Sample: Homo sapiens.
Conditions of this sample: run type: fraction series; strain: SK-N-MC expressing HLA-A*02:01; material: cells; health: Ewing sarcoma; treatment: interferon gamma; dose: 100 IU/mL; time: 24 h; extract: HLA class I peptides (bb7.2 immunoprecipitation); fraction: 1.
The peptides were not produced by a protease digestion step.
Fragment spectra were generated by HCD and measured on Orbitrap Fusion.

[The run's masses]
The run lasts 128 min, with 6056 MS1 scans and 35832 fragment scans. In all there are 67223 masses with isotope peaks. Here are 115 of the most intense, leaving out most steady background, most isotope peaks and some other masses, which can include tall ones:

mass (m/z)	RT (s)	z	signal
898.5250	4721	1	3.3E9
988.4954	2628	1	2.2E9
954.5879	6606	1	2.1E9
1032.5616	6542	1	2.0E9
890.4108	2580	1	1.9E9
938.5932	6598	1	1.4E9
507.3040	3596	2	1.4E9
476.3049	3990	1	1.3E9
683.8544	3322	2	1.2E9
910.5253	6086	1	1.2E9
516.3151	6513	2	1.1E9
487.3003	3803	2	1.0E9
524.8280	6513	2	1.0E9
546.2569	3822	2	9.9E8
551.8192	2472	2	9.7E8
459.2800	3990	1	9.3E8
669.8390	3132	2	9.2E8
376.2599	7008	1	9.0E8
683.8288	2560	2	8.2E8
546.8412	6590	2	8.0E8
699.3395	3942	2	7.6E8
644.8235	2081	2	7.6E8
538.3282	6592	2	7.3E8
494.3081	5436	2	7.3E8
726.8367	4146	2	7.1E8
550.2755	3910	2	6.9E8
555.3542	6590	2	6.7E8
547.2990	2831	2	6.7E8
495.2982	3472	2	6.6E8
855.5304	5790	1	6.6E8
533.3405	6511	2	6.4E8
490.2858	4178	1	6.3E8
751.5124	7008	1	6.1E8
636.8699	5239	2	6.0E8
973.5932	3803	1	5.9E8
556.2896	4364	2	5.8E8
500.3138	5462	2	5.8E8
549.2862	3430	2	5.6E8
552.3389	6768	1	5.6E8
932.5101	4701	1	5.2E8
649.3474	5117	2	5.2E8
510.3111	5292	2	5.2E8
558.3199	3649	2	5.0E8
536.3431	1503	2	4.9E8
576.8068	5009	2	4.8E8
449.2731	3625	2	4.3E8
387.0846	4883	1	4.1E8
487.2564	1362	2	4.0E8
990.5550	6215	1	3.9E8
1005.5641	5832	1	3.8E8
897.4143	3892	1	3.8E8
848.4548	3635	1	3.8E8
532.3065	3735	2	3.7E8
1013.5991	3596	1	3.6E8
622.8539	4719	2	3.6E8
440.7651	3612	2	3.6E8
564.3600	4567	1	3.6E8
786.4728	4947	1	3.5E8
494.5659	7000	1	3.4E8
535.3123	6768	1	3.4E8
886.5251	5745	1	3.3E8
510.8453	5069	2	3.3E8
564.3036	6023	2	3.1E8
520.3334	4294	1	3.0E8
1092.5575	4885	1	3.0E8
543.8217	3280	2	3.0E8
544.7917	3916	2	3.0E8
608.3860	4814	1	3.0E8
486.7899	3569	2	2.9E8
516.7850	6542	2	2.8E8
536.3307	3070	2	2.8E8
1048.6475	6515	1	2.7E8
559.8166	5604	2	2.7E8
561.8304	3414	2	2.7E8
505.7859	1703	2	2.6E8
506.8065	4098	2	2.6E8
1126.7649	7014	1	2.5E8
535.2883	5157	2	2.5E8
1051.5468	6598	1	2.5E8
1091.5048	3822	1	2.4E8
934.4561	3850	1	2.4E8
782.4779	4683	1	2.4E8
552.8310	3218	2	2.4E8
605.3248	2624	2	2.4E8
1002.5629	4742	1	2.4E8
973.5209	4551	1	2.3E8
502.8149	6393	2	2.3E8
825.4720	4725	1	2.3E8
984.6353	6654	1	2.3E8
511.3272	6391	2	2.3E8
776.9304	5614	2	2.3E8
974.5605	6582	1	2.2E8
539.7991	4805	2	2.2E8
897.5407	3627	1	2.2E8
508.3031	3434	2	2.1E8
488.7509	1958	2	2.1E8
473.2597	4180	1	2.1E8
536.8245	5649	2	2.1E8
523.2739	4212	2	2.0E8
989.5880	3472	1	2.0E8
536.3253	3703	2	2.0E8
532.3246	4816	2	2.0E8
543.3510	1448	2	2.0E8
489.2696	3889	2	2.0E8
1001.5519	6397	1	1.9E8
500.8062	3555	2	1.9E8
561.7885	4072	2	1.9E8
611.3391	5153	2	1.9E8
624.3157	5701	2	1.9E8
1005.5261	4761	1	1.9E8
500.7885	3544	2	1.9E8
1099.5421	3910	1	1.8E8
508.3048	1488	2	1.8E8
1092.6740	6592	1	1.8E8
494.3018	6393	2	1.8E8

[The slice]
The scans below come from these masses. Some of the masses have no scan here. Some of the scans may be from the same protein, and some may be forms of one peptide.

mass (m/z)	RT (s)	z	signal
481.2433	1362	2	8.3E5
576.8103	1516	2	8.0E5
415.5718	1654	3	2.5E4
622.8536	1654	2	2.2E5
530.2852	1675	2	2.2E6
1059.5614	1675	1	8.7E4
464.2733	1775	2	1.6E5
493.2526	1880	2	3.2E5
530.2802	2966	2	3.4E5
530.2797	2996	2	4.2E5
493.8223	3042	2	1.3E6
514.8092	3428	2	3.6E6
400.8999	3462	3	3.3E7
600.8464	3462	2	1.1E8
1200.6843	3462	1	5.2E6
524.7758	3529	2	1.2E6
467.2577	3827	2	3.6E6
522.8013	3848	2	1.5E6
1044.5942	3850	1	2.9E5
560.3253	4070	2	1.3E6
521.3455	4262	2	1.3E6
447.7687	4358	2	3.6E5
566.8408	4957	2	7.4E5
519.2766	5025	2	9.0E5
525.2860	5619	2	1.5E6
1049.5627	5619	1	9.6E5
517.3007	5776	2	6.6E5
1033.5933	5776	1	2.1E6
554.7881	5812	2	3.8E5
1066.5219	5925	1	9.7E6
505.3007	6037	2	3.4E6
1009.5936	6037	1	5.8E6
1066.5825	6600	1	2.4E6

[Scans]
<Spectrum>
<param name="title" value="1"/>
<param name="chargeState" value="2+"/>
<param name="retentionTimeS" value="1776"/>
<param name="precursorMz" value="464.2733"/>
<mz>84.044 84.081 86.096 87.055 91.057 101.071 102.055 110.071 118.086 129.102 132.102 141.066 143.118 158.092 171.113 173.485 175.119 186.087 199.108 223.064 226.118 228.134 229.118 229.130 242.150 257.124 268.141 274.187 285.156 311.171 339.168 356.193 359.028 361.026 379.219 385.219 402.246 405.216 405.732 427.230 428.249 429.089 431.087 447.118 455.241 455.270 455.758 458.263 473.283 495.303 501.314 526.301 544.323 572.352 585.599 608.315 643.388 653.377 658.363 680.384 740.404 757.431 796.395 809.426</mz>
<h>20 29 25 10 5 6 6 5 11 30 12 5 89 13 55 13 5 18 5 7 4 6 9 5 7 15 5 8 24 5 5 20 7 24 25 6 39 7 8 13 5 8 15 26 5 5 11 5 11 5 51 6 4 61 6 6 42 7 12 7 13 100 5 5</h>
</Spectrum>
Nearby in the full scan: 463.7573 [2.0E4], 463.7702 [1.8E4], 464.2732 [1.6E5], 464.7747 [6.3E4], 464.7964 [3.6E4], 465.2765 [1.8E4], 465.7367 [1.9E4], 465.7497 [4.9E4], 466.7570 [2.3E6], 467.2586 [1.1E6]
Matched peaks: 118.086 -> y1 | 274.187 -> y2 | 402.246 -> y3 | 501.314 -> y4 | 572.352 -> y5 | 643.388 -> y6 | 757.431 -> y7 | 379.219 -> y7^2 | 171.113 -> b2 | 285.156 -> b3 | 356.193 -> b4 | 427.230 -> b5 | 526.301 -> b6 | 405.732 -> b8^2 | 385.219 -> y3-NH3 | 740.404 -> y7-NH3 | 339.168 -> b4-NH3 | 143.118 -> a2 | 455.270 -> p-H2O^2 | 455.758 -> p-NH3^2 | 158.092 -> internal-NA-CO | 186.087 -> internal-NA | 228.134 -> internal-VQ | 242.150 -> internal-AAV | 257.124 -> internal-NAA | 84.044 -> immonium Q-NH3 | 87.055 -> immonium N | 101.071 -> immonium Q
Matches:
1. AVNAAVQRV	99%
From: Adenomatous polyposis coli protein (APC, P25054)

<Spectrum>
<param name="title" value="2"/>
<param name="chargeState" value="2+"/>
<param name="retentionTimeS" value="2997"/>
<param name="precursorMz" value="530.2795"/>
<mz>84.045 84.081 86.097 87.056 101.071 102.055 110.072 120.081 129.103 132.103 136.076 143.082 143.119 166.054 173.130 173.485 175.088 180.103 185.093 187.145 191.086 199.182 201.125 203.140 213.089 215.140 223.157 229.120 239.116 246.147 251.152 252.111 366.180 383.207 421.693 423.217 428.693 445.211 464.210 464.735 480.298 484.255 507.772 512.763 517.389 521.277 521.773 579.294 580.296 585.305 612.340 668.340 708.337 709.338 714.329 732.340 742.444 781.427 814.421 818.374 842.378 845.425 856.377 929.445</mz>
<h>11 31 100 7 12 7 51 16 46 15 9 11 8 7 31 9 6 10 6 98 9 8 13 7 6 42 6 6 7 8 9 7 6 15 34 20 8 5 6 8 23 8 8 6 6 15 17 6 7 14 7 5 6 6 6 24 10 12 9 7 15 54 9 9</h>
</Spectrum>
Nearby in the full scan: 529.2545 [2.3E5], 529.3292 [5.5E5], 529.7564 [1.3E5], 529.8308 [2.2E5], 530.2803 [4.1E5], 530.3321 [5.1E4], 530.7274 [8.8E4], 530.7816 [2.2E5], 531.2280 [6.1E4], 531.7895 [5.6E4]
Matched peaks: 132.103 -> y1 | 246.147 -> y2 | 383.207 -> y3 | 484.255 -> y4 | 585.305 -> y5 | 732.340 -> y6 | 845.425 -> y7 | 423.217 -> y7^2 | 215.140 -> b2 | 814.421 -> b7 | 464.735 -> b8^2 | 229.120 -> y2-NH3 | 366.180 -> y3-NH3 | 668.340 -> y6-CH4SO | 714.329 -> y6-H2O | 781.427 -> y7-CH4SO | 187.145 -> a2 | 521.277 -> p-H2O^2 | 521.773 -> p-NH3^2 | 239.116 -> internal-TH | 252.111 -> internal-HN | 86.097 -> immonium L/I | 87.056 -> immonium N | 110.072 -> immonium H
Matches:
1. TLLM[Oxidation]TTHNL	99%
From: Cytochrome P450 2F1 (CYP2F1, P24903)

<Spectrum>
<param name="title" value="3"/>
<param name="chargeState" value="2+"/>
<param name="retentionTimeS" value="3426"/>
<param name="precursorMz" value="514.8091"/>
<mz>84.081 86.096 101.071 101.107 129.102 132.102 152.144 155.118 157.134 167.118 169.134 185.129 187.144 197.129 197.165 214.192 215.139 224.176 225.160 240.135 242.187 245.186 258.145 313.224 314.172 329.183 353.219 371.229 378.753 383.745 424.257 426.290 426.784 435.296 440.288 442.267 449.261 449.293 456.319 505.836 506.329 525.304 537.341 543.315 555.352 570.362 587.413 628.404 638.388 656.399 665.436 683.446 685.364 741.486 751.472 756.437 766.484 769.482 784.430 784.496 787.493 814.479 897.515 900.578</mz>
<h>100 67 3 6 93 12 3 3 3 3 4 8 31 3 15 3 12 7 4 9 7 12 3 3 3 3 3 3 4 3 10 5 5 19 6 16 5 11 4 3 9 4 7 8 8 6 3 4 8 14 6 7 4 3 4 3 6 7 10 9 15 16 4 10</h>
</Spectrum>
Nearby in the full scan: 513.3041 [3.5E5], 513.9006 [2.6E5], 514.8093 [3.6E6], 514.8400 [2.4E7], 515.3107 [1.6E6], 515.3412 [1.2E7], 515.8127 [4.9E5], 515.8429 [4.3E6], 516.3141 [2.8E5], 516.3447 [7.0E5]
Matched peaks: 132.102 -> y1 | 245.186 -> y2 | 814.479 -> y7 | 215.139 -> b2 | 685.364 -> b6 | 784.430 -> b7 | 897.515 -> b8 | 449.261 -> b8^2 | 197.129 -> b2-H2O | 187.144 -> a2 | 756.437 -> a7 | 86.096 -> immonium L/I
Matches:
1. TLANREVLL	90%
From: Squalene monooxygenase (SQLE, Q14534)
Another precursor seems to contribute: KLAEKLTIL (2+), giving 242.187 -> b2 | 313.224 -> b3 | 442.267 -> b4 | 570.362 -> b5 | 587.413 -> y5 | 683.446 -> b6 | 784.496 -> b7 | 787.493 -> y7 | 900.578 -> y8

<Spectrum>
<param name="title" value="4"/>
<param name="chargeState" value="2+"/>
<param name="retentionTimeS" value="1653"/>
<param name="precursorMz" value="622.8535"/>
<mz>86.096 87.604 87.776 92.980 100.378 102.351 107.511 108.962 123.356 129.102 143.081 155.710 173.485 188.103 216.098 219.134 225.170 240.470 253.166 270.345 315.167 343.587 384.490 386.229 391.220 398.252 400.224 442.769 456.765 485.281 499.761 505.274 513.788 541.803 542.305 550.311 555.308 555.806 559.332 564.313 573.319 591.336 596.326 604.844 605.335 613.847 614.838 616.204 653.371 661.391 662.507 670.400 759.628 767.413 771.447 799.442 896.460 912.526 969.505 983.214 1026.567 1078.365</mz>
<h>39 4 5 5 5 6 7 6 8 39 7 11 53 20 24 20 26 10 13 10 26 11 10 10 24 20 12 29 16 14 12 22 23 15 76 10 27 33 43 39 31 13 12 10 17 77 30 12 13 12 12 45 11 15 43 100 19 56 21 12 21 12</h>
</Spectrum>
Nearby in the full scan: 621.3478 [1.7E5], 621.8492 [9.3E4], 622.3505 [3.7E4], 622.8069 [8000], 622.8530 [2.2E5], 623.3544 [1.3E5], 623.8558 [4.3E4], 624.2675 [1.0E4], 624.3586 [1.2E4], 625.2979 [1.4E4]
Matched peaks: 219.134 -> y2 | 398.252 -> b3 | 485.281 -> b4 | 542.305 -> b5 | 670.400 -> b6 | 799.442 -> b7 | 400.224 -> b7^2 | 912.526 -> b8 | 456.765 -> b8^2 | 1026.567 -> b9 | 513.788 -> b9^2 | 564.313 -> b10^2 | 315.167 -> y3-H2O | 253.166 -> b2-NH3 | 653.371 -> b6-NH3 | 391.220 -> b7-H2O^2 | 505.274 -> b9-NH3^2 | 555.308 -> b10-H2O^2 | 771.447 -> a7 | 613.847 -> p-H2O^2 | 188.103 -> internal-QS-CO | 216.098 -> internal-QS | 86.096 -> immonium L/I | 555.806 -> b10-H2O^2 isotope
Matches:
1. RLQSGKEINTV	98%
From: Sorting nexin-13 (SNX13, Q9Y5W8)

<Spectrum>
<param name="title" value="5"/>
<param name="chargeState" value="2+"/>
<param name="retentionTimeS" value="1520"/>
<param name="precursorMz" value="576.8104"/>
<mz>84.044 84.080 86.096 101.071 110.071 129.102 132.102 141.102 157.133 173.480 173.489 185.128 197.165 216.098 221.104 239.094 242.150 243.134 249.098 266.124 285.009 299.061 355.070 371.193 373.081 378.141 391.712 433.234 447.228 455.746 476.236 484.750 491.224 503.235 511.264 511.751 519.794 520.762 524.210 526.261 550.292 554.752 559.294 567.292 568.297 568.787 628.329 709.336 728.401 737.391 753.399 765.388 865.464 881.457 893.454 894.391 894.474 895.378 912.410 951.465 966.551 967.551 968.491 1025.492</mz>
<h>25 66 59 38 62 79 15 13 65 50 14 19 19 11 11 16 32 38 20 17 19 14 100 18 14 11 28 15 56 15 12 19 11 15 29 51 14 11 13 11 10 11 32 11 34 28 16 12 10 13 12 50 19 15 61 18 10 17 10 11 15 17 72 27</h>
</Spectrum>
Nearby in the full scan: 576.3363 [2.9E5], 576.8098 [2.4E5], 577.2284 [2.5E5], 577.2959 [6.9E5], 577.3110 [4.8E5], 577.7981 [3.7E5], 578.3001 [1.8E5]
Matched peaks: 132.102 -> y1 | 526.261 -> y4 | 753.399 -> y6 | 881.457 -> y7 | 968.491 -> y8 | 484.750 -> y8^2 | 185.128 -> b2 | 893.454 -> b8 | 447.228 -> b8^2 | 511.264 -> b9^2 | 242.150 -> y2-H2O | 243.134 -> y2-NH3 | 951.465 -> y8-NH3 | 476.236 -> y8-NH3^2 | 157.133 -> a2 | 865.464 -> a8 | 568.297 -> p-NH3^2 | 84.044 -> immonium E-H2O | 86.096 -> immonium L/I | 101.071 -> immonium Q | 110.071 -> immonium H
Matches:
1. ALSQAREHQL	99%
From: Protein ZNRD2 (ZNRD2, O60232)
Another precursor seems to contribute: KLQEEHQEL (2+), giving 628.329 -> b5 | 765.388 -> b6 | 912.410 -> y7 | 1025.492 -> y8

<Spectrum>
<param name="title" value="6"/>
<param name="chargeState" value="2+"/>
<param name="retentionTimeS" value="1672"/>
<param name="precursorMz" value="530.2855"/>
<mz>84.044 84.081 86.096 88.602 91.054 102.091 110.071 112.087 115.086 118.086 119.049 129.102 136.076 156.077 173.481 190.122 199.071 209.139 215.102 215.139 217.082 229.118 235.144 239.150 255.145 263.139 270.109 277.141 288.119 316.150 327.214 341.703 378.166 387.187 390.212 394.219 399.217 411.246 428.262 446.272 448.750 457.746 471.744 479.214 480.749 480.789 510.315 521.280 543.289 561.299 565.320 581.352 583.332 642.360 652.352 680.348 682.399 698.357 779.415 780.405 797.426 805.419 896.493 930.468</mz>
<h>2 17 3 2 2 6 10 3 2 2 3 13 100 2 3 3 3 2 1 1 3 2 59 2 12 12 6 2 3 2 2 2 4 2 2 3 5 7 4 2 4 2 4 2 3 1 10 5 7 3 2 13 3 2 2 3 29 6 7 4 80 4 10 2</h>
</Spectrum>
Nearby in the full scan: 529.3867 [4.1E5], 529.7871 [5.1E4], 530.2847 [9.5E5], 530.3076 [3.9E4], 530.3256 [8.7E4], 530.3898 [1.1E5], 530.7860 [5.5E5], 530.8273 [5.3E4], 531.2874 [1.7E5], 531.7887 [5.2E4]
Matched peaks: 118.086 -> y1 | 255.145 -> y2 | 411.246 -> y3 | 510.315 -> y4 | 581.352 -> y5 | 682.399 -> y6 | 341.703 -> y6^2 | 797.426 -> y7 | 399.217 -> y7^2 | 896.493 -> y8 | 448.750 -> y8^2 | 263.139 -> b2 | 378.166 -> b3 | 479.214 -> b4 | 805.419 -> b7 | 471.744 -> b8^2 | 394.219 -> y3-NH3 | 779.415 -> y7-H2O | 780.405 -> y7-NH3 | 390.212 -> y7-H2O^2 | 235.144 -> a2 | 521.280 -> p-H2O^2 | 199.071 -> internal-DT-H2O | 215.102 -> internal-VD | 217.082 -> internal-DT | 270.109 -> internal-DTA-H2O | 288.119 -> internal-DTA | 316.150 -> internal-VDT | 327.214 -> internal-AVR | 387.187 -> internal-VDTA | 428.262 -> internal-TAVR | 110.071 -> immonium H | 112.087 -> immonium R-NH3 | 136.076 -> immonium Y
Matches:
1. YVDTAVRHV	99%
From: Small ribosomal subunit protein uS3 (RPS3, P23396)

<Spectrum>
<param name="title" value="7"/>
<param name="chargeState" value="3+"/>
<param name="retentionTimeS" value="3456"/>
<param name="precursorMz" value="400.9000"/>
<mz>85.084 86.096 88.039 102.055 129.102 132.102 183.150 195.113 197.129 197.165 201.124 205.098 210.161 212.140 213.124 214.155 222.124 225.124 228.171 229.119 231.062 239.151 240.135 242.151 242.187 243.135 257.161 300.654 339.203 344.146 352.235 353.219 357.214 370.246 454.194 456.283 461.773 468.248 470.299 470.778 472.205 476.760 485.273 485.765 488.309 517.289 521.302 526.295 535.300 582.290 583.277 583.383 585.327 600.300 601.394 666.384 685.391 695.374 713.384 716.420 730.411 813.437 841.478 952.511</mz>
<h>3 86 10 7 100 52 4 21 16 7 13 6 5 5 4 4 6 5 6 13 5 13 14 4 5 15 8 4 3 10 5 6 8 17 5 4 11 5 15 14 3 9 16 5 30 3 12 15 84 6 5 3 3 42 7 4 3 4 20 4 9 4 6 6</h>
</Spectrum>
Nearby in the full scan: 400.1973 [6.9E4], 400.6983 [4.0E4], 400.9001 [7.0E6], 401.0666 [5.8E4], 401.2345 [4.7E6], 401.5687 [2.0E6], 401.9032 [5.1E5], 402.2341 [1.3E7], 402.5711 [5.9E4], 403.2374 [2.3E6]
Matched peaks: 132.102 -> y1 | 488.309 -> y4 | 601.394 -> y5 | 716.420 -> y6 | 257.161 -> b2 | 370.246 -> b3 | 485.273 -> b4 | 600.300 -> b5 | 300.654 -> b5^2 | 713.384 -> b6 | 841.478 -> b7 | 470.778 -> b8^2 | 535.300 -> b9^2 | 243.135 -> y2-H2O | 470.299 -> y4-H2O | 583.383 -> y5-H2O | 813.437 -> y7-H2O | 239.151 -> b2-H2O | 240.135 -> b2-NH3 | 352.235 -> b3-H2O | 353.219 -> b3-NH3 | 468.248 -> b4-NH3 | 582.290 -> b5-H2O | 583.277 -> b5-NH3 | 695.374 -> b6-H2O | 461.773 -> b8-H2O^2 | 526.295 -> b9-H2O^2 | 685.391 -> a6 | 201.124 -> internal-LD-CO | 214.155 -> internal-QL-CO | 228.171 -> internal-KV | 229.119 -> internal-LD | 231.062 -> internal-DD | 242.151 -> internal-QL | 242.187 -> internal-LK | 344.146 -> internal-LDD | 357.214 -> internal-DLK | 456.283 -> internal-DLKV | 472.205 -> internal-QLDD | 86.096 -> immonium L/I | 88.039 -> immonium D | 102.055 -> immonium E
Matches:
1. KQLDDLKVEL	99%
From: Large ribosomal subunit protein uL29 (RPL35, P42766)

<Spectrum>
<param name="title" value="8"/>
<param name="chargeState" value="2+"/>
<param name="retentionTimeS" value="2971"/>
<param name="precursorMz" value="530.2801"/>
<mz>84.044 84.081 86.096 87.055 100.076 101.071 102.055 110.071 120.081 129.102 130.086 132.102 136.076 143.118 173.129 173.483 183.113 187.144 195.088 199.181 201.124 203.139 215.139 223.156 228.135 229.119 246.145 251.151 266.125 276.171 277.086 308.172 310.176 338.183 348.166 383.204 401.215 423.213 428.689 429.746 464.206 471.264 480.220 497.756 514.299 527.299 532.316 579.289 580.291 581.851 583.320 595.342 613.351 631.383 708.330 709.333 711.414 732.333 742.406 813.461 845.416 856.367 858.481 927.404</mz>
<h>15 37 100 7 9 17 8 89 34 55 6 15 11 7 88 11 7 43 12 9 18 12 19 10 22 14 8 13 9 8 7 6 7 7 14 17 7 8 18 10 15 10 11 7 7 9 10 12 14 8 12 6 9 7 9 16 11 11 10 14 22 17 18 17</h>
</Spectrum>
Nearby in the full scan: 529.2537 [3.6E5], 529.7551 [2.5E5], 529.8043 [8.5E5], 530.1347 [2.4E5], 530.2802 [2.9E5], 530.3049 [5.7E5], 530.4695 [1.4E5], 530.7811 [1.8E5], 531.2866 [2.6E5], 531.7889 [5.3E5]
The same precursor as scan 2 and at about the same time. The peaks in common include scan 2's b2, y1, y2, y3, y6, y7 and y7^2.
Matched peaks: 132.102 -> y1 | 246.145 -> y2 | 383.204 -> y3 | 732.333 -> y6 | 845.416 -> y7 | 423.213 -> y7^2 | 215.139 -> b2 | 228.135 -> y2-H2O | 229.119 -> y2-NH3 | 613.351 -> b6-CH4SO | 187.144 -> a2 | 86.096 -> immonium L/I | 87.055 -> immonium N | 110.071 -> immonium H
Matches:
1. TLLM[Oxidation]TTHNL	99%
From: Cytochrome P450 2F1 (CYP2F1, P24903)
Another precursor seems to contribute: SIFKSLHQV (2+), giving 201.124 -> b2 | 583.320 -> y5 | 711.414 -> y6 | 813.461 -> b7 | 858.481 -> y7

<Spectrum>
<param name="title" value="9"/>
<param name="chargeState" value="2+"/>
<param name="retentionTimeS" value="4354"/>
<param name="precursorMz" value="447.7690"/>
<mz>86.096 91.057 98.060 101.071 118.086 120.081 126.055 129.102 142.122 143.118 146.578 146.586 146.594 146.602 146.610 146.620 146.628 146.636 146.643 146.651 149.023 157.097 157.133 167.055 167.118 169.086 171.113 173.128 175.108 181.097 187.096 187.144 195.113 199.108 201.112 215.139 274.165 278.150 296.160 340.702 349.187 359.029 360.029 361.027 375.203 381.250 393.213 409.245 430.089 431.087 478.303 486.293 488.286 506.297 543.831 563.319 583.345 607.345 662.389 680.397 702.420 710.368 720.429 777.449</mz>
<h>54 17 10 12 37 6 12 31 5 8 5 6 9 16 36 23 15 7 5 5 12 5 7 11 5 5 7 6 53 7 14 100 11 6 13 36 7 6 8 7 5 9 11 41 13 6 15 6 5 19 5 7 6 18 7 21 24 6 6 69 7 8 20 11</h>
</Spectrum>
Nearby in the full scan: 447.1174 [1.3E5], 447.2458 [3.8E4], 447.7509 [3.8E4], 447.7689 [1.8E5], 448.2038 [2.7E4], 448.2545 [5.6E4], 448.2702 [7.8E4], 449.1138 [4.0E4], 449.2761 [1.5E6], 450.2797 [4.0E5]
Matched peaks: 118.086 -> y1 | 175.108 -> y2 | 486.293 -> y5 | 583.345 -> y6 | 680.397 -> y7 | 215.139 -> b2 | 409.245 -> b4 | 506.297 -> b5 | 607.345 -> b6 | 720.429 -> b7 | 777.449 -> b8 | 157.097 -> y2-H2O | 662.389 -> y7-H2O | 488.286 -> b5-H2O | 702.420 -> b7-H2O | 187.144 -> a2 | 381.250 -> a4 | 478.303 -> a5 | 143.118 -> internal-LG-CO | 167.118 -> internal-PP-CO | 171.113 -> internal-LG | 181.097 -> internal-PT-H2O | 195.113 -> internal-PP | 199.108 -> internal-PT | 278.150 -> internal-PPT-H2O | 296.160 -> internal-PPT | 393.213 -> internal-PPPT | 563.319 -> internal-PPPTLG | 86.096 -> immonium L/I
Matches:
1. TIPPPTLGV	99%
From: Terminal nucleotidyltransferase 4A (TENT4A, Q5XG87)

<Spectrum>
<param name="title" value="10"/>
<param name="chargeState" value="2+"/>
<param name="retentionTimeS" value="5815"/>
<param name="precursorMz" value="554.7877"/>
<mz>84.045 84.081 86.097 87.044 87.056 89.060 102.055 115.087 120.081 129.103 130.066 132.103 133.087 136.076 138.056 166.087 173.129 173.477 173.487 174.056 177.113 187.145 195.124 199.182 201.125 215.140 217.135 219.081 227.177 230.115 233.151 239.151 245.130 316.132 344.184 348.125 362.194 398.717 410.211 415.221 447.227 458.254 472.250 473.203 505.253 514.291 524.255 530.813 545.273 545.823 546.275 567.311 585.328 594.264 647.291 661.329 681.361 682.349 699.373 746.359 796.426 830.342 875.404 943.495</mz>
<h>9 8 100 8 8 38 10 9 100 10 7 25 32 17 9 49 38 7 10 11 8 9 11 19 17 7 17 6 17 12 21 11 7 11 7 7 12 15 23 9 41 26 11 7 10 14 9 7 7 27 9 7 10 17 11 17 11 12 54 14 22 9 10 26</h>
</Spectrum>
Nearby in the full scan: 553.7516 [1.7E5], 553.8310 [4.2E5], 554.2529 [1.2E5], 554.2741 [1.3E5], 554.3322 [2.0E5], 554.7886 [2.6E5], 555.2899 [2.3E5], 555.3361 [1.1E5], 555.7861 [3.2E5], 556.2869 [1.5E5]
Matched peaks: 166.087 -> y1 | 410.211 -> y3 | 524.255 -> y4 | 227.177 -> b2 | 585.328 -> b5 | 699.373 -> b6 | 796.426 -> b7 | 943.495 -> b8 | 681.361 -> b6-H2O | 682.349 -> b6-NH3 | 199.182 -> a2 | 546.275 -> p-NH3^2 | 187.145 -> internal-LT-CO | 215.140 -> internal-LT | 217.135 -> internal-PF-CO | 230.115 -> internal-TQ | 245.130 -> internal-PF | 473.203 -> internal-TQEN | 84.045 -> immonium E-H2O | 86.097 -> immonium L/I | 87.056 -> immonium N | 102.055 -> immonium E | 120.081 -> immonium F
Matches:
1. LLTQENPFF	85%
From: RNA cytosine C(5)-methyltransferase NSUN2 (NSUN2, Q08J23)

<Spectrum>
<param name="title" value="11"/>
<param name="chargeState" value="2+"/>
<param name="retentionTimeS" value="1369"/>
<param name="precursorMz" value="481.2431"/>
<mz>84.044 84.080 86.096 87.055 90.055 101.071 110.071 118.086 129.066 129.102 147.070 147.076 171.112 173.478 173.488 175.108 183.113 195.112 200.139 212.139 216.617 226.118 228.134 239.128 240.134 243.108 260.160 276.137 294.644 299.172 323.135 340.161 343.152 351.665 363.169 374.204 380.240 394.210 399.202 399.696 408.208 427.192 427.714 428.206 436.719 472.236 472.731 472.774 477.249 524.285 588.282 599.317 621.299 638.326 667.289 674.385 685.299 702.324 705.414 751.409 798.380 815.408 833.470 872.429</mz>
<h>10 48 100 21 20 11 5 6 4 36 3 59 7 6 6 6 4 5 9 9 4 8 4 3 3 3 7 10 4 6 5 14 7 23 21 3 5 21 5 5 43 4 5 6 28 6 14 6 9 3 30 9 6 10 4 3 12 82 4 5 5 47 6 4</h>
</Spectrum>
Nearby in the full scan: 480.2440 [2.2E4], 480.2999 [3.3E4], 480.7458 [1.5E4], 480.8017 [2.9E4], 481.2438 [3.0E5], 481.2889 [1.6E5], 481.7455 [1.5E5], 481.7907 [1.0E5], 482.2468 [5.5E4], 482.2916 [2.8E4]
Matched peaks: 90.055 -> y1 | 147.076 -> y2 | 260.160 -> y3 | 374.204 -> y4 | 599.317 -> y6 | 276.137 -> b2 | 363.169 -> b3 | 588.282 -> b5 | 294.644 -> b5^2 | 702.324 -> b6 | 351.665 -> b6^2 | 815.408 -> b7 | 408.208 -> b7^2 | 872.429 -> b8 | 436.719 -> b8^2 | 129.066 -> y2-H2O | 212.139 -> b2-CH4SO | 299.172 -> b3-CH4SO | 524.285 -> b5-CH4SO | 638.326 -> b6-CH4SO | 685.299 -> b6-NH3 | 343.152 -> b6-NH3^2 | 751.409 -> b7-CH4SO | 798.380 -> b7-NH3 | 399.202 -> b7-H2O^2 | 399.696 -> b7-NH3^2 | 427.714 -> b8-H2O^2 | 428.206 -> b8-NH3^2 | 472.236 -> p-H2O^2 | 472.731 -> p-NH3^2 | 171.112 -> internal-IG | 200.139 -> internal-NI-CO | 226.118 -> internal-PQ | 228.134 -> internal-NI | 243.108 -> internal-QN | 340.161 -> internal-PQN | 427.192 -> internal-SPQN | 84.044 -> immonium Q-NH3 | 84.080 -> immonium K-NH3 | 86.096 -> immonium L/I | 87.055 -> immonium N | 101.071 -> immonium Q
Matches:
1. KM[Oxidation]SPQNIGA	99%
From: AT-rich interactive domain-containing protein 5B (ARID5B, Q14865)

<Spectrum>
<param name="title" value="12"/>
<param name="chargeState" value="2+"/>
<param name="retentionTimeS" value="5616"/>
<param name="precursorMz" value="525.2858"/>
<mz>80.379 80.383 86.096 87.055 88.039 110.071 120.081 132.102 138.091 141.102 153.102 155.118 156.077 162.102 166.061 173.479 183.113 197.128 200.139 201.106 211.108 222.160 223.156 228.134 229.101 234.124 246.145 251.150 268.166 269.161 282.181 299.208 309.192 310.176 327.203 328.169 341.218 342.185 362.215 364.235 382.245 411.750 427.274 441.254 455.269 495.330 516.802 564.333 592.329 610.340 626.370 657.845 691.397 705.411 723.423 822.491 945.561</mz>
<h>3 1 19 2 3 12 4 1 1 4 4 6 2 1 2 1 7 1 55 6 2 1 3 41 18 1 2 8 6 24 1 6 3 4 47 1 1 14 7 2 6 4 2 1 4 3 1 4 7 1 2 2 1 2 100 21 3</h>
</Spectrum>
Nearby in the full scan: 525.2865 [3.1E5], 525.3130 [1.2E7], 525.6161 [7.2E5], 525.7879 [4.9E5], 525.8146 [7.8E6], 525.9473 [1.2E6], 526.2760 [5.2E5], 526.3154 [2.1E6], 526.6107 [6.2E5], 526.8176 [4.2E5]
Matched peaks: 132.102 -> y1 | 246.145 -> y2 | 228.134 -> b2 | 341.218 -> b3 | 211.108 -> b2-NH3 | 87.055 -> a1 | 200.139 -> a2 | 86.096 -> immonium L/I | 120.081 -> immonium F
Matches:
1. NIISTFQNL	95%
From: SR-related and CTD-associated factor 8 (SCAF8, Q9UPN6)
Another precursor seems to contribute: NLVPMIIHL (2+), giving 269.161 -> y2 | 327.203 -> b3 | 382.245 -> y3 | 495.330 -> y4 | 626.370 -> y5 | 723.423 -> y6 | 822.491 -> y7

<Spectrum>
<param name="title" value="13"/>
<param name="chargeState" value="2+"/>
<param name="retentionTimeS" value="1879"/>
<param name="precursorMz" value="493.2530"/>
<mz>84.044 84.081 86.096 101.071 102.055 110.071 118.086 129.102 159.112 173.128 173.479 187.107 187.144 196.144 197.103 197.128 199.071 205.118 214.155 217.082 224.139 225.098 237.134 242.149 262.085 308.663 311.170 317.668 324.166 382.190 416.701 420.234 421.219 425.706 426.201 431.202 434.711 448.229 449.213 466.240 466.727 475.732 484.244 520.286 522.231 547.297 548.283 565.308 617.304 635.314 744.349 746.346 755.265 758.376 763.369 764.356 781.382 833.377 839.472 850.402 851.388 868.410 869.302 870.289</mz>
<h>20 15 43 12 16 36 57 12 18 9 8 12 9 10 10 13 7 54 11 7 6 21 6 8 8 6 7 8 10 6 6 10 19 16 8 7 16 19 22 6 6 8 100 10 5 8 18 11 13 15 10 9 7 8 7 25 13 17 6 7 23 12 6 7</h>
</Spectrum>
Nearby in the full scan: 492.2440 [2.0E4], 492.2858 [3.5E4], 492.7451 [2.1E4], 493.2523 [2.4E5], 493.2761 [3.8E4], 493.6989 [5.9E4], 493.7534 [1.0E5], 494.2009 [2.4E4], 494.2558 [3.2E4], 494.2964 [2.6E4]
Matched peaks: 118.086 -> y1 | 205.118 -> y2 | 744.349 -> y7 | 242.149 -> b2 | 466.240 -> b4 | 565.308 -> b5 | 781.382 -> b7 | 868.410 -> b8 | 434.711 -> b8^2 | 187.107 -> y2-H2O | 224.139 -> b2-H2O | 311.170 -> b3-H2O | 448.229 -> b4-H2O | 449.213 -> b4-NH3 | 547.297 -> b5-H2O | 548.283 -> b5-NH3 | 635.314 -> b6-NH3 | 317.668 -> b6-H2O^2 | 763.369 -> b7-H2O | 764.356 -> b7-NH3 | 382.190 -> b7-H2O^2 | 850.402 -> b8-H2O | 851.388 -> b8-NH3 | 425.706 -> b8-H2O^2 | 426.201 -> b8-NH3^2 | 101.071 -> a1 | 214.155 -> a2 | 484.244 -> p-H2O^2 | 197.103 -> internal-SH-CO | 199.071 -> internal-SE-H2O | 217.082 -> internal-SE | 225.098 -> internal-SH | 237.134 -> internal-HV | 324.166 -> internal-SHV | 84.044 -> immonium E-H2O | 86.096 -> immonium L/I | 102.055 -> immonium E | 110.071 -> immonium H
Matches:
1. QLSHVSESV	99%
From: SR-related and CTD-associated factor 8 (SCAF8, Q9UPN6)

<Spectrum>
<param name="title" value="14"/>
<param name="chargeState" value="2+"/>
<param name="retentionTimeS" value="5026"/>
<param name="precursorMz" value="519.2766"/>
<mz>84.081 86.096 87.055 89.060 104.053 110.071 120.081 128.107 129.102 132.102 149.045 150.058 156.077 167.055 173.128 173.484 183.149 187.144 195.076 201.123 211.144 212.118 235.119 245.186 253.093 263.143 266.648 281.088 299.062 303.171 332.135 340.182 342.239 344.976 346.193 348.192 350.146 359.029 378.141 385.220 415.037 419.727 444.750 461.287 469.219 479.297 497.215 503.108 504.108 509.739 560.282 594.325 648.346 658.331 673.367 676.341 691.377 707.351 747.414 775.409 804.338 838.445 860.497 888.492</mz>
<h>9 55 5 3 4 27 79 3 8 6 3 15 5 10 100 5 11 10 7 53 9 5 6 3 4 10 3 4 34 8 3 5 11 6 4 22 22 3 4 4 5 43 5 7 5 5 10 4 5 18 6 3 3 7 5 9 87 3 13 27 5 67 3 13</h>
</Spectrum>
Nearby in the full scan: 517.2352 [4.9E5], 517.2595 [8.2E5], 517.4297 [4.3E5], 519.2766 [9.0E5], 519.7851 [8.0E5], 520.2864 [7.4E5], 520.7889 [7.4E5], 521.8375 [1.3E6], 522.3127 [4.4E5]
Matched peaks: 150.058 -> y1 | 263.143 -> y2 | 385.220 -> b3 | 676.341 -> b6 | 775.409 -> b7 | 888.492 -> b8 | 444.750 -> b8^2 | 658.331 -> b6-H2O | 648.346 -> a6 | 747.414 -> a7 | 860.497 -> a8 | 86.096 -> immonium L/I | 104.053 -> immonium M | 120.081 -> immonium F
Matches:
1. RLDGFSVLM	90%
From: Hsp70-binding protein 1 (HSPBP1, Q9NZL4)
Another precursor seems to contribute: SLFPDHPLL (2+), giving 132.102 -> y1 | 201.123 -> b2 | 245.186 -> y2 | 342.239 -> y3 | 348.192 -> b3 | 479.297 -> y4 | 594.325 -> y5 | 691.377 -> y6 | 838.445 -> y7

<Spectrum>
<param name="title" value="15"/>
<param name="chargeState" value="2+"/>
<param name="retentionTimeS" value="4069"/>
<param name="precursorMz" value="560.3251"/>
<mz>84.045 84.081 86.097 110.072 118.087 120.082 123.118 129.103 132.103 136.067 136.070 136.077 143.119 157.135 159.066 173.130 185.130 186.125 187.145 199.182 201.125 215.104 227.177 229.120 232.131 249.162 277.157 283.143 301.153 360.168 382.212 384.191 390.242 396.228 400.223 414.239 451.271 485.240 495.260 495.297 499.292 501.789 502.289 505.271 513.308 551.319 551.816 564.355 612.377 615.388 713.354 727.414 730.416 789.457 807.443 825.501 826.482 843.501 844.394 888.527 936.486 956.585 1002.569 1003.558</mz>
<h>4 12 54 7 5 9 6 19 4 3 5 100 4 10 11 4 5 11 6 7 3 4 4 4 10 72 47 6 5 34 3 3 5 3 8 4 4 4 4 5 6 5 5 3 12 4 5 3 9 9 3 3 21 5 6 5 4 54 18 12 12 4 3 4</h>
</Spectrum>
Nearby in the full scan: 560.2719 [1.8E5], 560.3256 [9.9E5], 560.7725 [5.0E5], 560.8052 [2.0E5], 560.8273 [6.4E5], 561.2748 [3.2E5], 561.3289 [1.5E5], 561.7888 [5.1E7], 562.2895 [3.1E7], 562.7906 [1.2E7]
Matched peaks: 118.087 -> y1 | 232.131 -> y2 | 615.388 -> y6 | 730.416 -> y7 | 843.501 -> y8 | 956.585 -> y9 | 277.157 -> b2 | 390.242 -> b3 | 505.271 -> b4 | 789.457 -> b7 | 888.527 -> b8 | 1002.569 -> b9 | 501.789 -> b9^2 | 215.104 -> y2-NH3 | 826.482 -> y8-NH3 | 249.162 -> a2 | 551.319 -> p-H2O^2 | 551.816 -> p-NH3^2 | 186.125 -> internal-GK | 199.182 -> internal-LL-CO | 201.125 -> internal-LD-CO | 227.177 -> internal-LL | 229.120 -> internal-LD | 301.153 -> internal-DGK | 400.223 -> internal-DGKV | 414.239 -> internal-LDGK | 84.081 -> immonium K-NH3 | 86.097 -> immonium L/I | 136.077 -> immonium Y | 502.289 -> b9^2 isotope
Matches:
1. YLLDGKVVNV	99%
From: Alpha-aminoadipic semialdehyde synthase, mitochondrial (AASS, Q9UDR5)
Another precursor seems to contribute: ALEDQIYRI (2+), giving 132.103 -> y1 | 185.130 -> b2 | 451.271 -> y3 | 564.355 -> y4 | 807.443 -> y6 | 936.486 -> y7

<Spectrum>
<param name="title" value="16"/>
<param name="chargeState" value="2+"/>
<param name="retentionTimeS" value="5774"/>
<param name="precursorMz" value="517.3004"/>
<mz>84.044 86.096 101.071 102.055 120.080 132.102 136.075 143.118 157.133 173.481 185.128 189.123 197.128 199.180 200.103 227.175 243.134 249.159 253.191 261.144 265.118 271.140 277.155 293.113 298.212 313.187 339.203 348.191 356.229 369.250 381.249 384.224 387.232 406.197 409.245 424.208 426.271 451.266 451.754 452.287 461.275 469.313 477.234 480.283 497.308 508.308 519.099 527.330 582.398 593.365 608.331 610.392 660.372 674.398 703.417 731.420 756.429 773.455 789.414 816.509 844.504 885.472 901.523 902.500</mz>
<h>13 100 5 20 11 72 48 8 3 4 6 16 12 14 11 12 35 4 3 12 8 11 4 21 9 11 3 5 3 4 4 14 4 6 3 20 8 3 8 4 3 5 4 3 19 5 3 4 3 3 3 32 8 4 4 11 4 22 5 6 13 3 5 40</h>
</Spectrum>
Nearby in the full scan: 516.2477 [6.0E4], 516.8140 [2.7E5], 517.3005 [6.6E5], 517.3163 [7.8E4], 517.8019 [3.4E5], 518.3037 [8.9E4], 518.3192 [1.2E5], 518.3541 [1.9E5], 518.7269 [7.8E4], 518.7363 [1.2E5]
Matched peaks: 132.102 -> y1 | 261.144 -> y2 | 424.208 -> y3 | 608.331 -> y5 | 227.175 -> b2 | 298.212 -> b3 | 426.271 -> b4 | 497.308 -> b5 | 610.392 -> b6 | 773.455 -> b7 | 902.500 -> b8 | 243.134 -> y2-H2O | 406.197 -> y3-H2O | 789.414 -> y7-H2O | 409.245 -> b4-NH3 | 480.283 -> b5-NH3 | 593.365 -> b6-NH3 | 756.429 -> b7-NH3 | 885.472 -> b8-NH3 | 199.180 -> a2 | 469.313 -> a5 | 582.398 -> a6 | 157.133 -> internal-LA-CO | 185.128 -> internal-LA | 200.103 -> internal-AQ | 249.159 -> internal-LY-CO | 265.118 -> internal-YE-CO | 271.140 -> internal-AQA | 277.155 -> internal-LY | 293.113 -> internal-YE | 313.187 -> internal-LAQ | 348.191 -> internal-ALY | 384.224 -> internal-LAQA | 477.234 -> internal-ALYE | 84.044 -> immonium E-H2O | 86.096 -> immonium L/I | 101.071 -> immonium Q | 102.055 -> immonium E | 136.075 -> immonium Y
Matches:
1. ILAQALYEL	99%
From: Squalene monooxygenase (SQLE, Q14534)

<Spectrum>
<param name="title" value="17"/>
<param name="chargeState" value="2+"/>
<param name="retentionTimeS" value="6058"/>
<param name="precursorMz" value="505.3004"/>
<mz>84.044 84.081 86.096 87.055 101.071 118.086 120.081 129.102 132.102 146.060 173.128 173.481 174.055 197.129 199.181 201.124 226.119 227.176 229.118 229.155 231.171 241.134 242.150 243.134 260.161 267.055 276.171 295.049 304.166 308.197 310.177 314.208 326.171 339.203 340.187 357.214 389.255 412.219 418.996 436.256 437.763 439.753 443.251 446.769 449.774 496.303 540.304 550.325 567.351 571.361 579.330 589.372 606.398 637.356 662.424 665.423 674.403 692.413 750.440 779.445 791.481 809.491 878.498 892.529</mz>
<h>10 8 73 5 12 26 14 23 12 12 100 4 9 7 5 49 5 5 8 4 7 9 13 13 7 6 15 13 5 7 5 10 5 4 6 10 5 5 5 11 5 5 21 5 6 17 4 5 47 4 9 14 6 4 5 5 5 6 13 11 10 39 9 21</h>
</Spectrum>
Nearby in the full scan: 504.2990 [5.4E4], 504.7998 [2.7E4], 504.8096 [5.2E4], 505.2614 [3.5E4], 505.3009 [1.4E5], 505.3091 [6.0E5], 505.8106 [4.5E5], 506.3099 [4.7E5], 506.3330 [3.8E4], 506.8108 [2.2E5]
Matched peaks: 132.102 -> y1 | 260.161 -> y2 | 567.351 -> y5 | 201.124 -> b2 | 314.208 -> b3 | 443.251 -> b4 | 540.304 -> b5 | 637.356 -> b6 | 750.440 -> b7 | 878.498 -> b8 | 242.150 -> y2-H2O | 243.134 -> y2-NH3 | 550.325 -> y5-NH3 | 173.128 -> a2 | 199.181 -> internal-LL-CO | 227.176 -> internal-LL | 308.197 -> internal-PPL | 339.203 -> internal-PLQ | 340.187 -> internal-LEP | 436.256 -> internal-PPLQ | 84.044 -> immonium E-H2O | 86.096 -> immonium L/I | 101.071 -> immonium Q
Matches:
1. SLLEPPLQL	99%
From: Cholinephosphotransferase 1 (CHPT1, Q8WUD6)

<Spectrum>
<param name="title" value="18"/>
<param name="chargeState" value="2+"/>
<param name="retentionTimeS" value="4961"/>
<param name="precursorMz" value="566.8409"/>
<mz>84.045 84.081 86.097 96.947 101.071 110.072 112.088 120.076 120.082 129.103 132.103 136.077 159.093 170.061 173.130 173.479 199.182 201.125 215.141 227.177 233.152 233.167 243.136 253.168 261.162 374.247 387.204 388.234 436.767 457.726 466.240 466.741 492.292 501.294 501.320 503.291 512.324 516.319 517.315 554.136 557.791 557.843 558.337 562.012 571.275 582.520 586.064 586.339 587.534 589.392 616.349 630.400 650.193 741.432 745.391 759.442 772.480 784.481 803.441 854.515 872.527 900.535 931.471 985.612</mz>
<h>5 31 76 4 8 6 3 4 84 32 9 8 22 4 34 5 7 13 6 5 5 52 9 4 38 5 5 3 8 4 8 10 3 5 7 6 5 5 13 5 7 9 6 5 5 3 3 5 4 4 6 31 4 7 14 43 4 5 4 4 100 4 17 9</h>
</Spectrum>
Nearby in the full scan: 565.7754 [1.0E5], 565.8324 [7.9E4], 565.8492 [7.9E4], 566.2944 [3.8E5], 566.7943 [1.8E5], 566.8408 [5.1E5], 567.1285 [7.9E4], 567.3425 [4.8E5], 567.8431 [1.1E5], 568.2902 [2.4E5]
Matched peaks: 132.103 -> y1 | 233.152 -> y2 | 517.315 -> y4 | 630.400 -> y5 | 759.442 -> y6 | 872.527 -> y7 | 436.767 -> y7^2 | 985.612 -> y8 | 261.162 -> b2 | 374.247 -> b3 | 503.291 -> b4 | 772.480 -> b6 | 900.535 -> b7 | 501.294 -> b8^2 | 215.141 -> y2-H2O | 741.432 -> y6-H2O | 854.515 -> y7-H2O | 492.292 -> b8-H2O^2 | 233.167 -> a2 | 557.843 -> p-H2O^2 | 558.337 -> p-NH3^2 | 199.182 -> internal-LL-CO | 227.177 -> internal-LL | 243.136 -> internal-LE | 512.324 -> internal-LEIR | 84.045 -> immonium E-H2O | 86.097 -> immonium L/I | 101.071 -> immonium Q | 112.088 -> immonium R-NH3 | 120.082 -> immonium F
Matches:
1. FLLEIRQTL	99%
From: Sorting nexin-13 (SNX13, Q9Y5W8)

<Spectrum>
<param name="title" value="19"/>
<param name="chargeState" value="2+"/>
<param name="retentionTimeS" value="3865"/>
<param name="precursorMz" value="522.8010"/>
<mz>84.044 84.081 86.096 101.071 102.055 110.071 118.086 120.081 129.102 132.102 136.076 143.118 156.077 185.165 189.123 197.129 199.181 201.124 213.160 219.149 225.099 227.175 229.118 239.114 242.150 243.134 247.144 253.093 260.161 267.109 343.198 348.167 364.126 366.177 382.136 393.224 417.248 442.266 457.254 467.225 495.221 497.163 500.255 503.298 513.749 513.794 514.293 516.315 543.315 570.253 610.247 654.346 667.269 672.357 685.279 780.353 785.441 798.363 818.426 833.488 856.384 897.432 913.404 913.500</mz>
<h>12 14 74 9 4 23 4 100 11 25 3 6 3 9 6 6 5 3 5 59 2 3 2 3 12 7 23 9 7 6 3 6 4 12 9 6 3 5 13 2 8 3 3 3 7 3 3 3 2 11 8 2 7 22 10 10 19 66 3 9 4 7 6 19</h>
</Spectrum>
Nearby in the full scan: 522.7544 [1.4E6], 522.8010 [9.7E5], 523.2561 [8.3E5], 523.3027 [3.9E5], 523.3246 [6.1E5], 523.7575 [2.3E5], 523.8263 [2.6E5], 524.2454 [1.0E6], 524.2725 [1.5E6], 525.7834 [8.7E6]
Matched peaks: 132.102 -> y1 | 260.161 -> y2 | 343.198 -> b3 | 442.266 -> b4 | 543.315 -> b5 | 672.357 -> b6 | 785.441 -> b7 | 393.224 -> b7^2 | 913.500 -> b8 | 457.254 -> b8^2 | 242.150 -> y2-H2O | 243.134 -> y2-NH3 | 654.346 -> b6-H2O | 513.794 -> p-H2O^2 | 514.293 -> p-NH3^2 | 84.044 -> immonium E-H2O | 84.081 -> immonium K-NH3 | 86.096 -> immonium L/I | 101.071 -> immonium Q | 102.055 -> immonium E
Matches:
1. KVDVTEIQI	99%
From: Cholinephosphotransferase 1 (CHPT1, Q8WUD6)

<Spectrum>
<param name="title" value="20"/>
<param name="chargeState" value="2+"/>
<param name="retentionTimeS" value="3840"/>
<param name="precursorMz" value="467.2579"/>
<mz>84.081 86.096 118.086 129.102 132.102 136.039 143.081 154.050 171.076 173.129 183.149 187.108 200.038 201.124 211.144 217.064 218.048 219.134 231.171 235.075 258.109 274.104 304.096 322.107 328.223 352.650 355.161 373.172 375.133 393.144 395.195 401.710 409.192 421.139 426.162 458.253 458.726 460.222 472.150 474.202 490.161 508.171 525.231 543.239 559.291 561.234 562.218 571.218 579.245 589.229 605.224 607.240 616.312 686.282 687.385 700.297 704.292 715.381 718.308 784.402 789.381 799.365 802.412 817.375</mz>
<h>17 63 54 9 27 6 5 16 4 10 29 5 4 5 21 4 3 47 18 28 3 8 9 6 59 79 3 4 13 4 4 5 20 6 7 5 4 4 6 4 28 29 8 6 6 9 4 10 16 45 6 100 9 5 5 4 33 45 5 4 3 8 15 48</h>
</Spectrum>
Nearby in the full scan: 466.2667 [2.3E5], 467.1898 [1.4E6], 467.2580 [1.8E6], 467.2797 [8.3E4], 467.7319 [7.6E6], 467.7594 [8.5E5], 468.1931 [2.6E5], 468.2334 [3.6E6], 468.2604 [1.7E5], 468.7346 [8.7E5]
Matched peaks: 132.102 -> y1 | 219.134 -> y2 | 460.222 -> b4 | 559.291 -> b5 | 616.312 -> b6 | 715.381 -> b7 | 802.412 -> b8 | 401.710 -> b8^2 | 201.124 -> y2-H2O | 784.402 -> b8-H2O | 687.385 -> a7 | 458.253 -> p-H2O^2 | 375.133 -> internal-CDVG | 84.081 -> immonium K-NH3 | 86.096 -> immonium L/I
Matches:
1. KICDVGVSL	99%
From: Lymphokine-activated killer T-cell-originated protein kinase (PBK, Q96KB5)
Another precursor seems to contribute: SM[Oxidation]SADVPLV (2+), giving 118.086 -> y1 | 231.171 -> y2 | 235.075 -> b2 | 322.107 -> b3 | 328.223 -> y3 | 393.144 -> b4 | 508.171 -> b5 | 607.240 -> b6 | 704.292 -> b7 | 817.375 -> b8

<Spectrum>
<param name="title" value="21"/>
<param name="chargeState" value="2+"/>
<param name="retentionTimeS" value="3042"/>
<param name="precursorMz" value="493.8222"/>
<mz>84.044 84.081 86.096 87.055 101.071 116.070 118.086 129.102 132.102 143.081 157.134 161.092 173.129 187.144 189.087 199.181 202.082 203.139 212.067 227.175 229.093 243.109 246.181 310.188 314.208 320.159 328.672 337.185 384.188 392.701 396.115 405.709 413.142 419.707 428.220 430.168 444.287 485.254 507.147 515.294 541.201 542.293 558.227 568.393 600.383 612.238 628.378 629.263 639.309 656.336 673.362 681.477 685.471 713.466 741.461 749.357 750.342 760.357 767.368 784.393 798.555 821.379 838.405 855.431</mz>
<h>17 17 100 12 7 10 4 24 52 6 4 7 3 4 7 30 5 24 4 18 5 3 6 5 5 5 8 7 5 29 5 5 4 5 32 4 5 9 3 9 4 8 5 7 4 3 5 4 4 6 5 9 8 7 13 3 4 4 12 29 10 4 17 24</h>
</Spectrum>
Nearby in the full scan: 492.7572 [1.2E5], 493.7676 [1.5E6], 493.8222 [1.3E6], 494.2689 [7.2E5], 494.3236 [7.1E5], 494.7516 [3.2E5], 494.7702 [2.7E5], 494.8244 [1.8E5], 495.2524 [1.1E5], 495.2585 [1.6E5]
Matched peaks: 118.086 -> y1 | 246.181 -> y2 | 685.471 -> y6 | 798.555 -> y7 | 189.087 -> b2 | 515.294 -> b5 | 628.378 -> b6 | 741.461 -> b7 | 161.092 -> a2 | 600.383 -> a6 | 713.466 -> a7 | 84.081 -> immonium K-NH3 | 86.096 -> immonium L/I
Matches:
1. STLGRIIKV	99%
From: Terminal nucleotidyltransferase 4A (TENT4A, Q5XG87)

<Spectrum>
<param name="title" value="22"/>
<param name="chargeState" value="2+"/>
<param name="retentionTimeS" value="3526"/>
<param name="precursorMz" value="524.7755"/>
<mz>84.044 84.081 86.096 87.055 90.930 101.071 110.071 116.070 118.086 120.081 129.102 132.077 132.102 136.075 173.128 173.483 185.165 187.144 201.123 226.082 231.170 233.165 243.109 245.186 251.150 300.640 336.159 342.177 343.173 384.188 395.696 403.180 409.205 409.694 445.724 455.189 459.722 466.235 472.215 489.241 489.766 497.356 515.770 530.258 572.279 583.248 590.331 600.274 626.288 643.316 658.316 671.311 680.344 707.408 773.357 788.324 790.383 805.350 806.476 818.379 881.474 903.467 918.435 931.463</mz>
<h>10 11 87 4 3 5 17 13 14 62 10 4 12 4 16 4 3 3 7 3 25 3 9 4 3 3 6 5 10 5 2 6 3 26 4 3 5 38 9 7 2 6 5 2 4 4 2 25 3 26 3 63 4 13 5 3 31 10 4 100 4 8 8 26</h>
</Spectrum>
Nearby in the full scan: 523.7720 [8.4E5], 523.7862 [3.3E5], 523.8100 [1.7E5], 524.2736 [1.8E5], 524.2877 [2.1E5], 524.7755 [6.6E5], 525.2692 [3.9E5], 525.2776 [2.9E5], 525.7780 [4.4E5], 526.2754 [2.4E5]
Matched peaks: 118.086 -> y1 | 231.170 -> y2 | 343.173 -> b3 | 472.215 -> b4 | 600.274 -> b5 | 300.640 -> b5^2 | 671.311 -> b6 | 336.159 -> b6^2 | 818.379 -> b7 | 409.694 -> b7^2 | 931.463 -> b8 | 466.235 -> b8^2 | 455.189 -> b4-NH3 | 583.248 -> b5-NH3 | 572.279 -> a5 | 643.316 -> a6 | 790.383 -> a7 | 903.467 -> a8 | 515.770 -> p-H2O^2 | 84.044 -> immonium E-H2O | 86.096 -> immonium L/I | 101.071 -> immonium Q | 120.081 -> immonium F
Matches:
1. RADEQAFLV	99%
From: AT-rich interactive domain-containing protein 5B (ARID5B, Q14865)
Another precursor seems to contribute: SLSNQQM[Oxidation]IL (2+), giving 132.102 -> y1 | 201.123 -> b2 | 245.186 -> y2 | 530.258 -> b5 | 658.316 -> b6 | 805.350 -> b7 | 918.435 -> b8

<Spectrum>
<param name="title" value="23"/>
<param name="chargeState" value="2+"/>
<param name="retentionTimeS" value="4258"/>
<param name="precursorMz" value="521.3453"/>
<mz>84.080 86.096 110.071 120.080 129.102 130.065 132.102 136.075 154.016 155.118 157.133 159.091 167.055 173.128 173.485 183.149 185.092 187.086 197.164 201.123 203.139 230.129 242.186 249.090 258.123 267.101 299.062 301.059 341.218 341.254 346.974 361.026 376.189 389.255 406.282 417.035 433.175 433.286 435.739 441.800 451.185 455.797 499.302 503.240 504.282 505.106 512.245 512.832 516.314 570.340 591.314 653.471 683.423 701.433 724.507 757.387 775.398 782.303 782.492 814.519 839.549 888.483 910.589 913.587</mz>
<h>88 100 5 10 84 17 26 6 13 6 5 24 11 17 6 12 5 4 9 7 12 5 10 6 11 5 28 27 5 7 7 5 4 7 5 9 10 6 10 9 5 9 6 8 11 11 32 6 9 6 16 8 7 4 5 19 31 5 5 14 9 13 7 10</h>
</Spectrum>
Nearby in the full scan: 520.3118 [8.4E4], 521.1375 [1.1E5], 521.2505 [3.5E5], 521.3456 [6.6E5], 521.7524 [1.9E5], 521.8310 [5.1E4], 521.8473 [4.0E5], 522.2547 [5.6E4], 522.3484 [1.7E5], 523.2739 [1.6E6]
Matched peaks: 132.102 -> y1 | 203.139 -> y2 | 701.433 -> y6 | 814.519 -> y7 | 913.587 -> y8 | 341.254 -> b3 | 653.471 -> b6 | 839.549 -> b7 | 910.589 -> b8 | 455.797 -> b8^2 | 512.832 -> p-NH3^2 | 499.302 -> internal-KIAW | 84.080 -> immonium K-NH3 | 86.096 -> immonium L/I | 159.091 -> immonium W
Matches:
1. KVIKIAWAL	99%
From: SR-related and CTD-associated factor 8 (SCAF8, Q9UPN6)

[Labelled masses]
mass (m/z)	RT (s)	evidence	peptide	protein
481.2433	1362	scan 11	KM[Oxidation]SPQNIGA	ARID5B
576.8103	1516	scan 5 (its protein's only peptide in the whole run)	ALSQAREHQL	ZNRD2 (rests on one peptide)
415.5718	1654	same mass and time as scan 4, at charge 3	RLQSGKEINTV	SNX13
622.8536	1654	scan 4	RLQSGKEINTV	SNX13
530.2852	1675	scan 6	YVDTAVRHV	RPS3
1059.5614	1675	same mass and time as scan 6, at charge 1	YVDTAVRHV	RPS3
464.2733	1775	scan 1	AVNAAVQRV	APC
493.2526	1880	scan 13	QLSHVSESV	SCAF8
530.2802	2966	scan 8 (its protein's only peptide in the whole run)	TLLM[Oxidation]TTHNL	CYP2F1 (rests on one peptide)
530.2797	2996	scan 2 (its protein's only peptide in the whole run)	TLLM[Oxidation]TTHNL	CYP2F1 (rests on one peptide)
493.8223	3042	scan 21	STLGRIIKV	TENT4A
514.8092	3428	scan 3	TLANREVLL	SQLE
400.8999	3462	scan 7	KQLDDLKVEL	RPL35
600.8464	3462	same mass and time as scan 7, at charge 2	KQLDDLKVEL	RPL35
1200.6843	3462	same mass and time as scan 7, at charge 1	KQLDDLKVEL	RPL35
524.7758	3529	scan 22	RADEQAFLV	ARID5B
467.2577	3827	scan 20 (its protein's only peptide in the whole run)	KICDVGVSL	PBK (rests on one peptide)
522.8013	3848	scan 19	KVDVTEIQI	CHPT1
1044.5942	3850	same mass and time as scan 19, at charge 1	KVDVTEIQI	CHPT1
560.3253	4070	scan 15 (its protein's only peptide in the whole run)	YLLDGKVVNV	AASS (rests on one peptide)
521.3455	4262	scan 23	KVIKIAWAL	SCAF8
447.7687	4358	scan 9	TIPPPTLGV	TENT4A
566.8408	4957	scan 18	FLLEIRQTL	SNX13
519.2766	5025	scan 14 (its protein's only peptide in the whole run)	RLDGFSVLM	HSPBP1 (rests on one peptide)
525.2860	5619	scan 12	NIISTFQNL	SCAF8
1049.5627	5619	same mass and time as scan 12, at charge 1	NIISTFQNL	SCAF8
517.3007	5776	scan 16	ILAQALYEL	SQLE
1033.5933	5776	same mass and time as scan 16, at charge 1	ILAQALYEL	SQLE
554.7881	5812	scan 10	LLTQENPFF	NSUN2
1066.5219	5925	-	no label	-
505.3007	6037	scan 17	SLLEPPLQL	CHPT1
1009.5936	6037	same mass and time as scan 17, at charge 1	SLLEPPLQL	CHPT1
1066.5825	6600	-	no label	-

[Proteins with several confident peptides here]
- Scans 3 and 16: 2 peptides of Squalene monooxygenase (SQLE, Q14534). These scans cover residues 22-30 and 468-476 of its 574 residues.
- Scans 4 and 18: 2 peptides of Sorting nexin-13 (SNX13, Q9Y5W8). These scans cover residues 129-137 and 350-360 of its 968 residues.
- Scans 9 and 21: 2 peptides of Terminal nucleotidyltransferase 4A (TENT4A, Q5XG87). These scans cover residues 529-537 and 677-685 of its 792 residues.
- Scans 11 and 22: 2 peptides of AT-rich interactive domain-containing protein 5B (ARID5B, Q14865). These scans cover residues 318-326 and 1000-1008 of its 1188 residues.
- Scans 12, 13 and 23: 3 peptides of SR-related and CTD-associated factor 8 (SCAF8, Q9UPN6). These scans cover residues 91-99, 287-295 and 542-550 of its 1271 residues.
- Scans 17 and 19: 2 peptides of Cholinephosphotransferase 1 (CHPT1, Q8WUD6). These scans cover residues 40-48 and 188-196 of its 406 residues.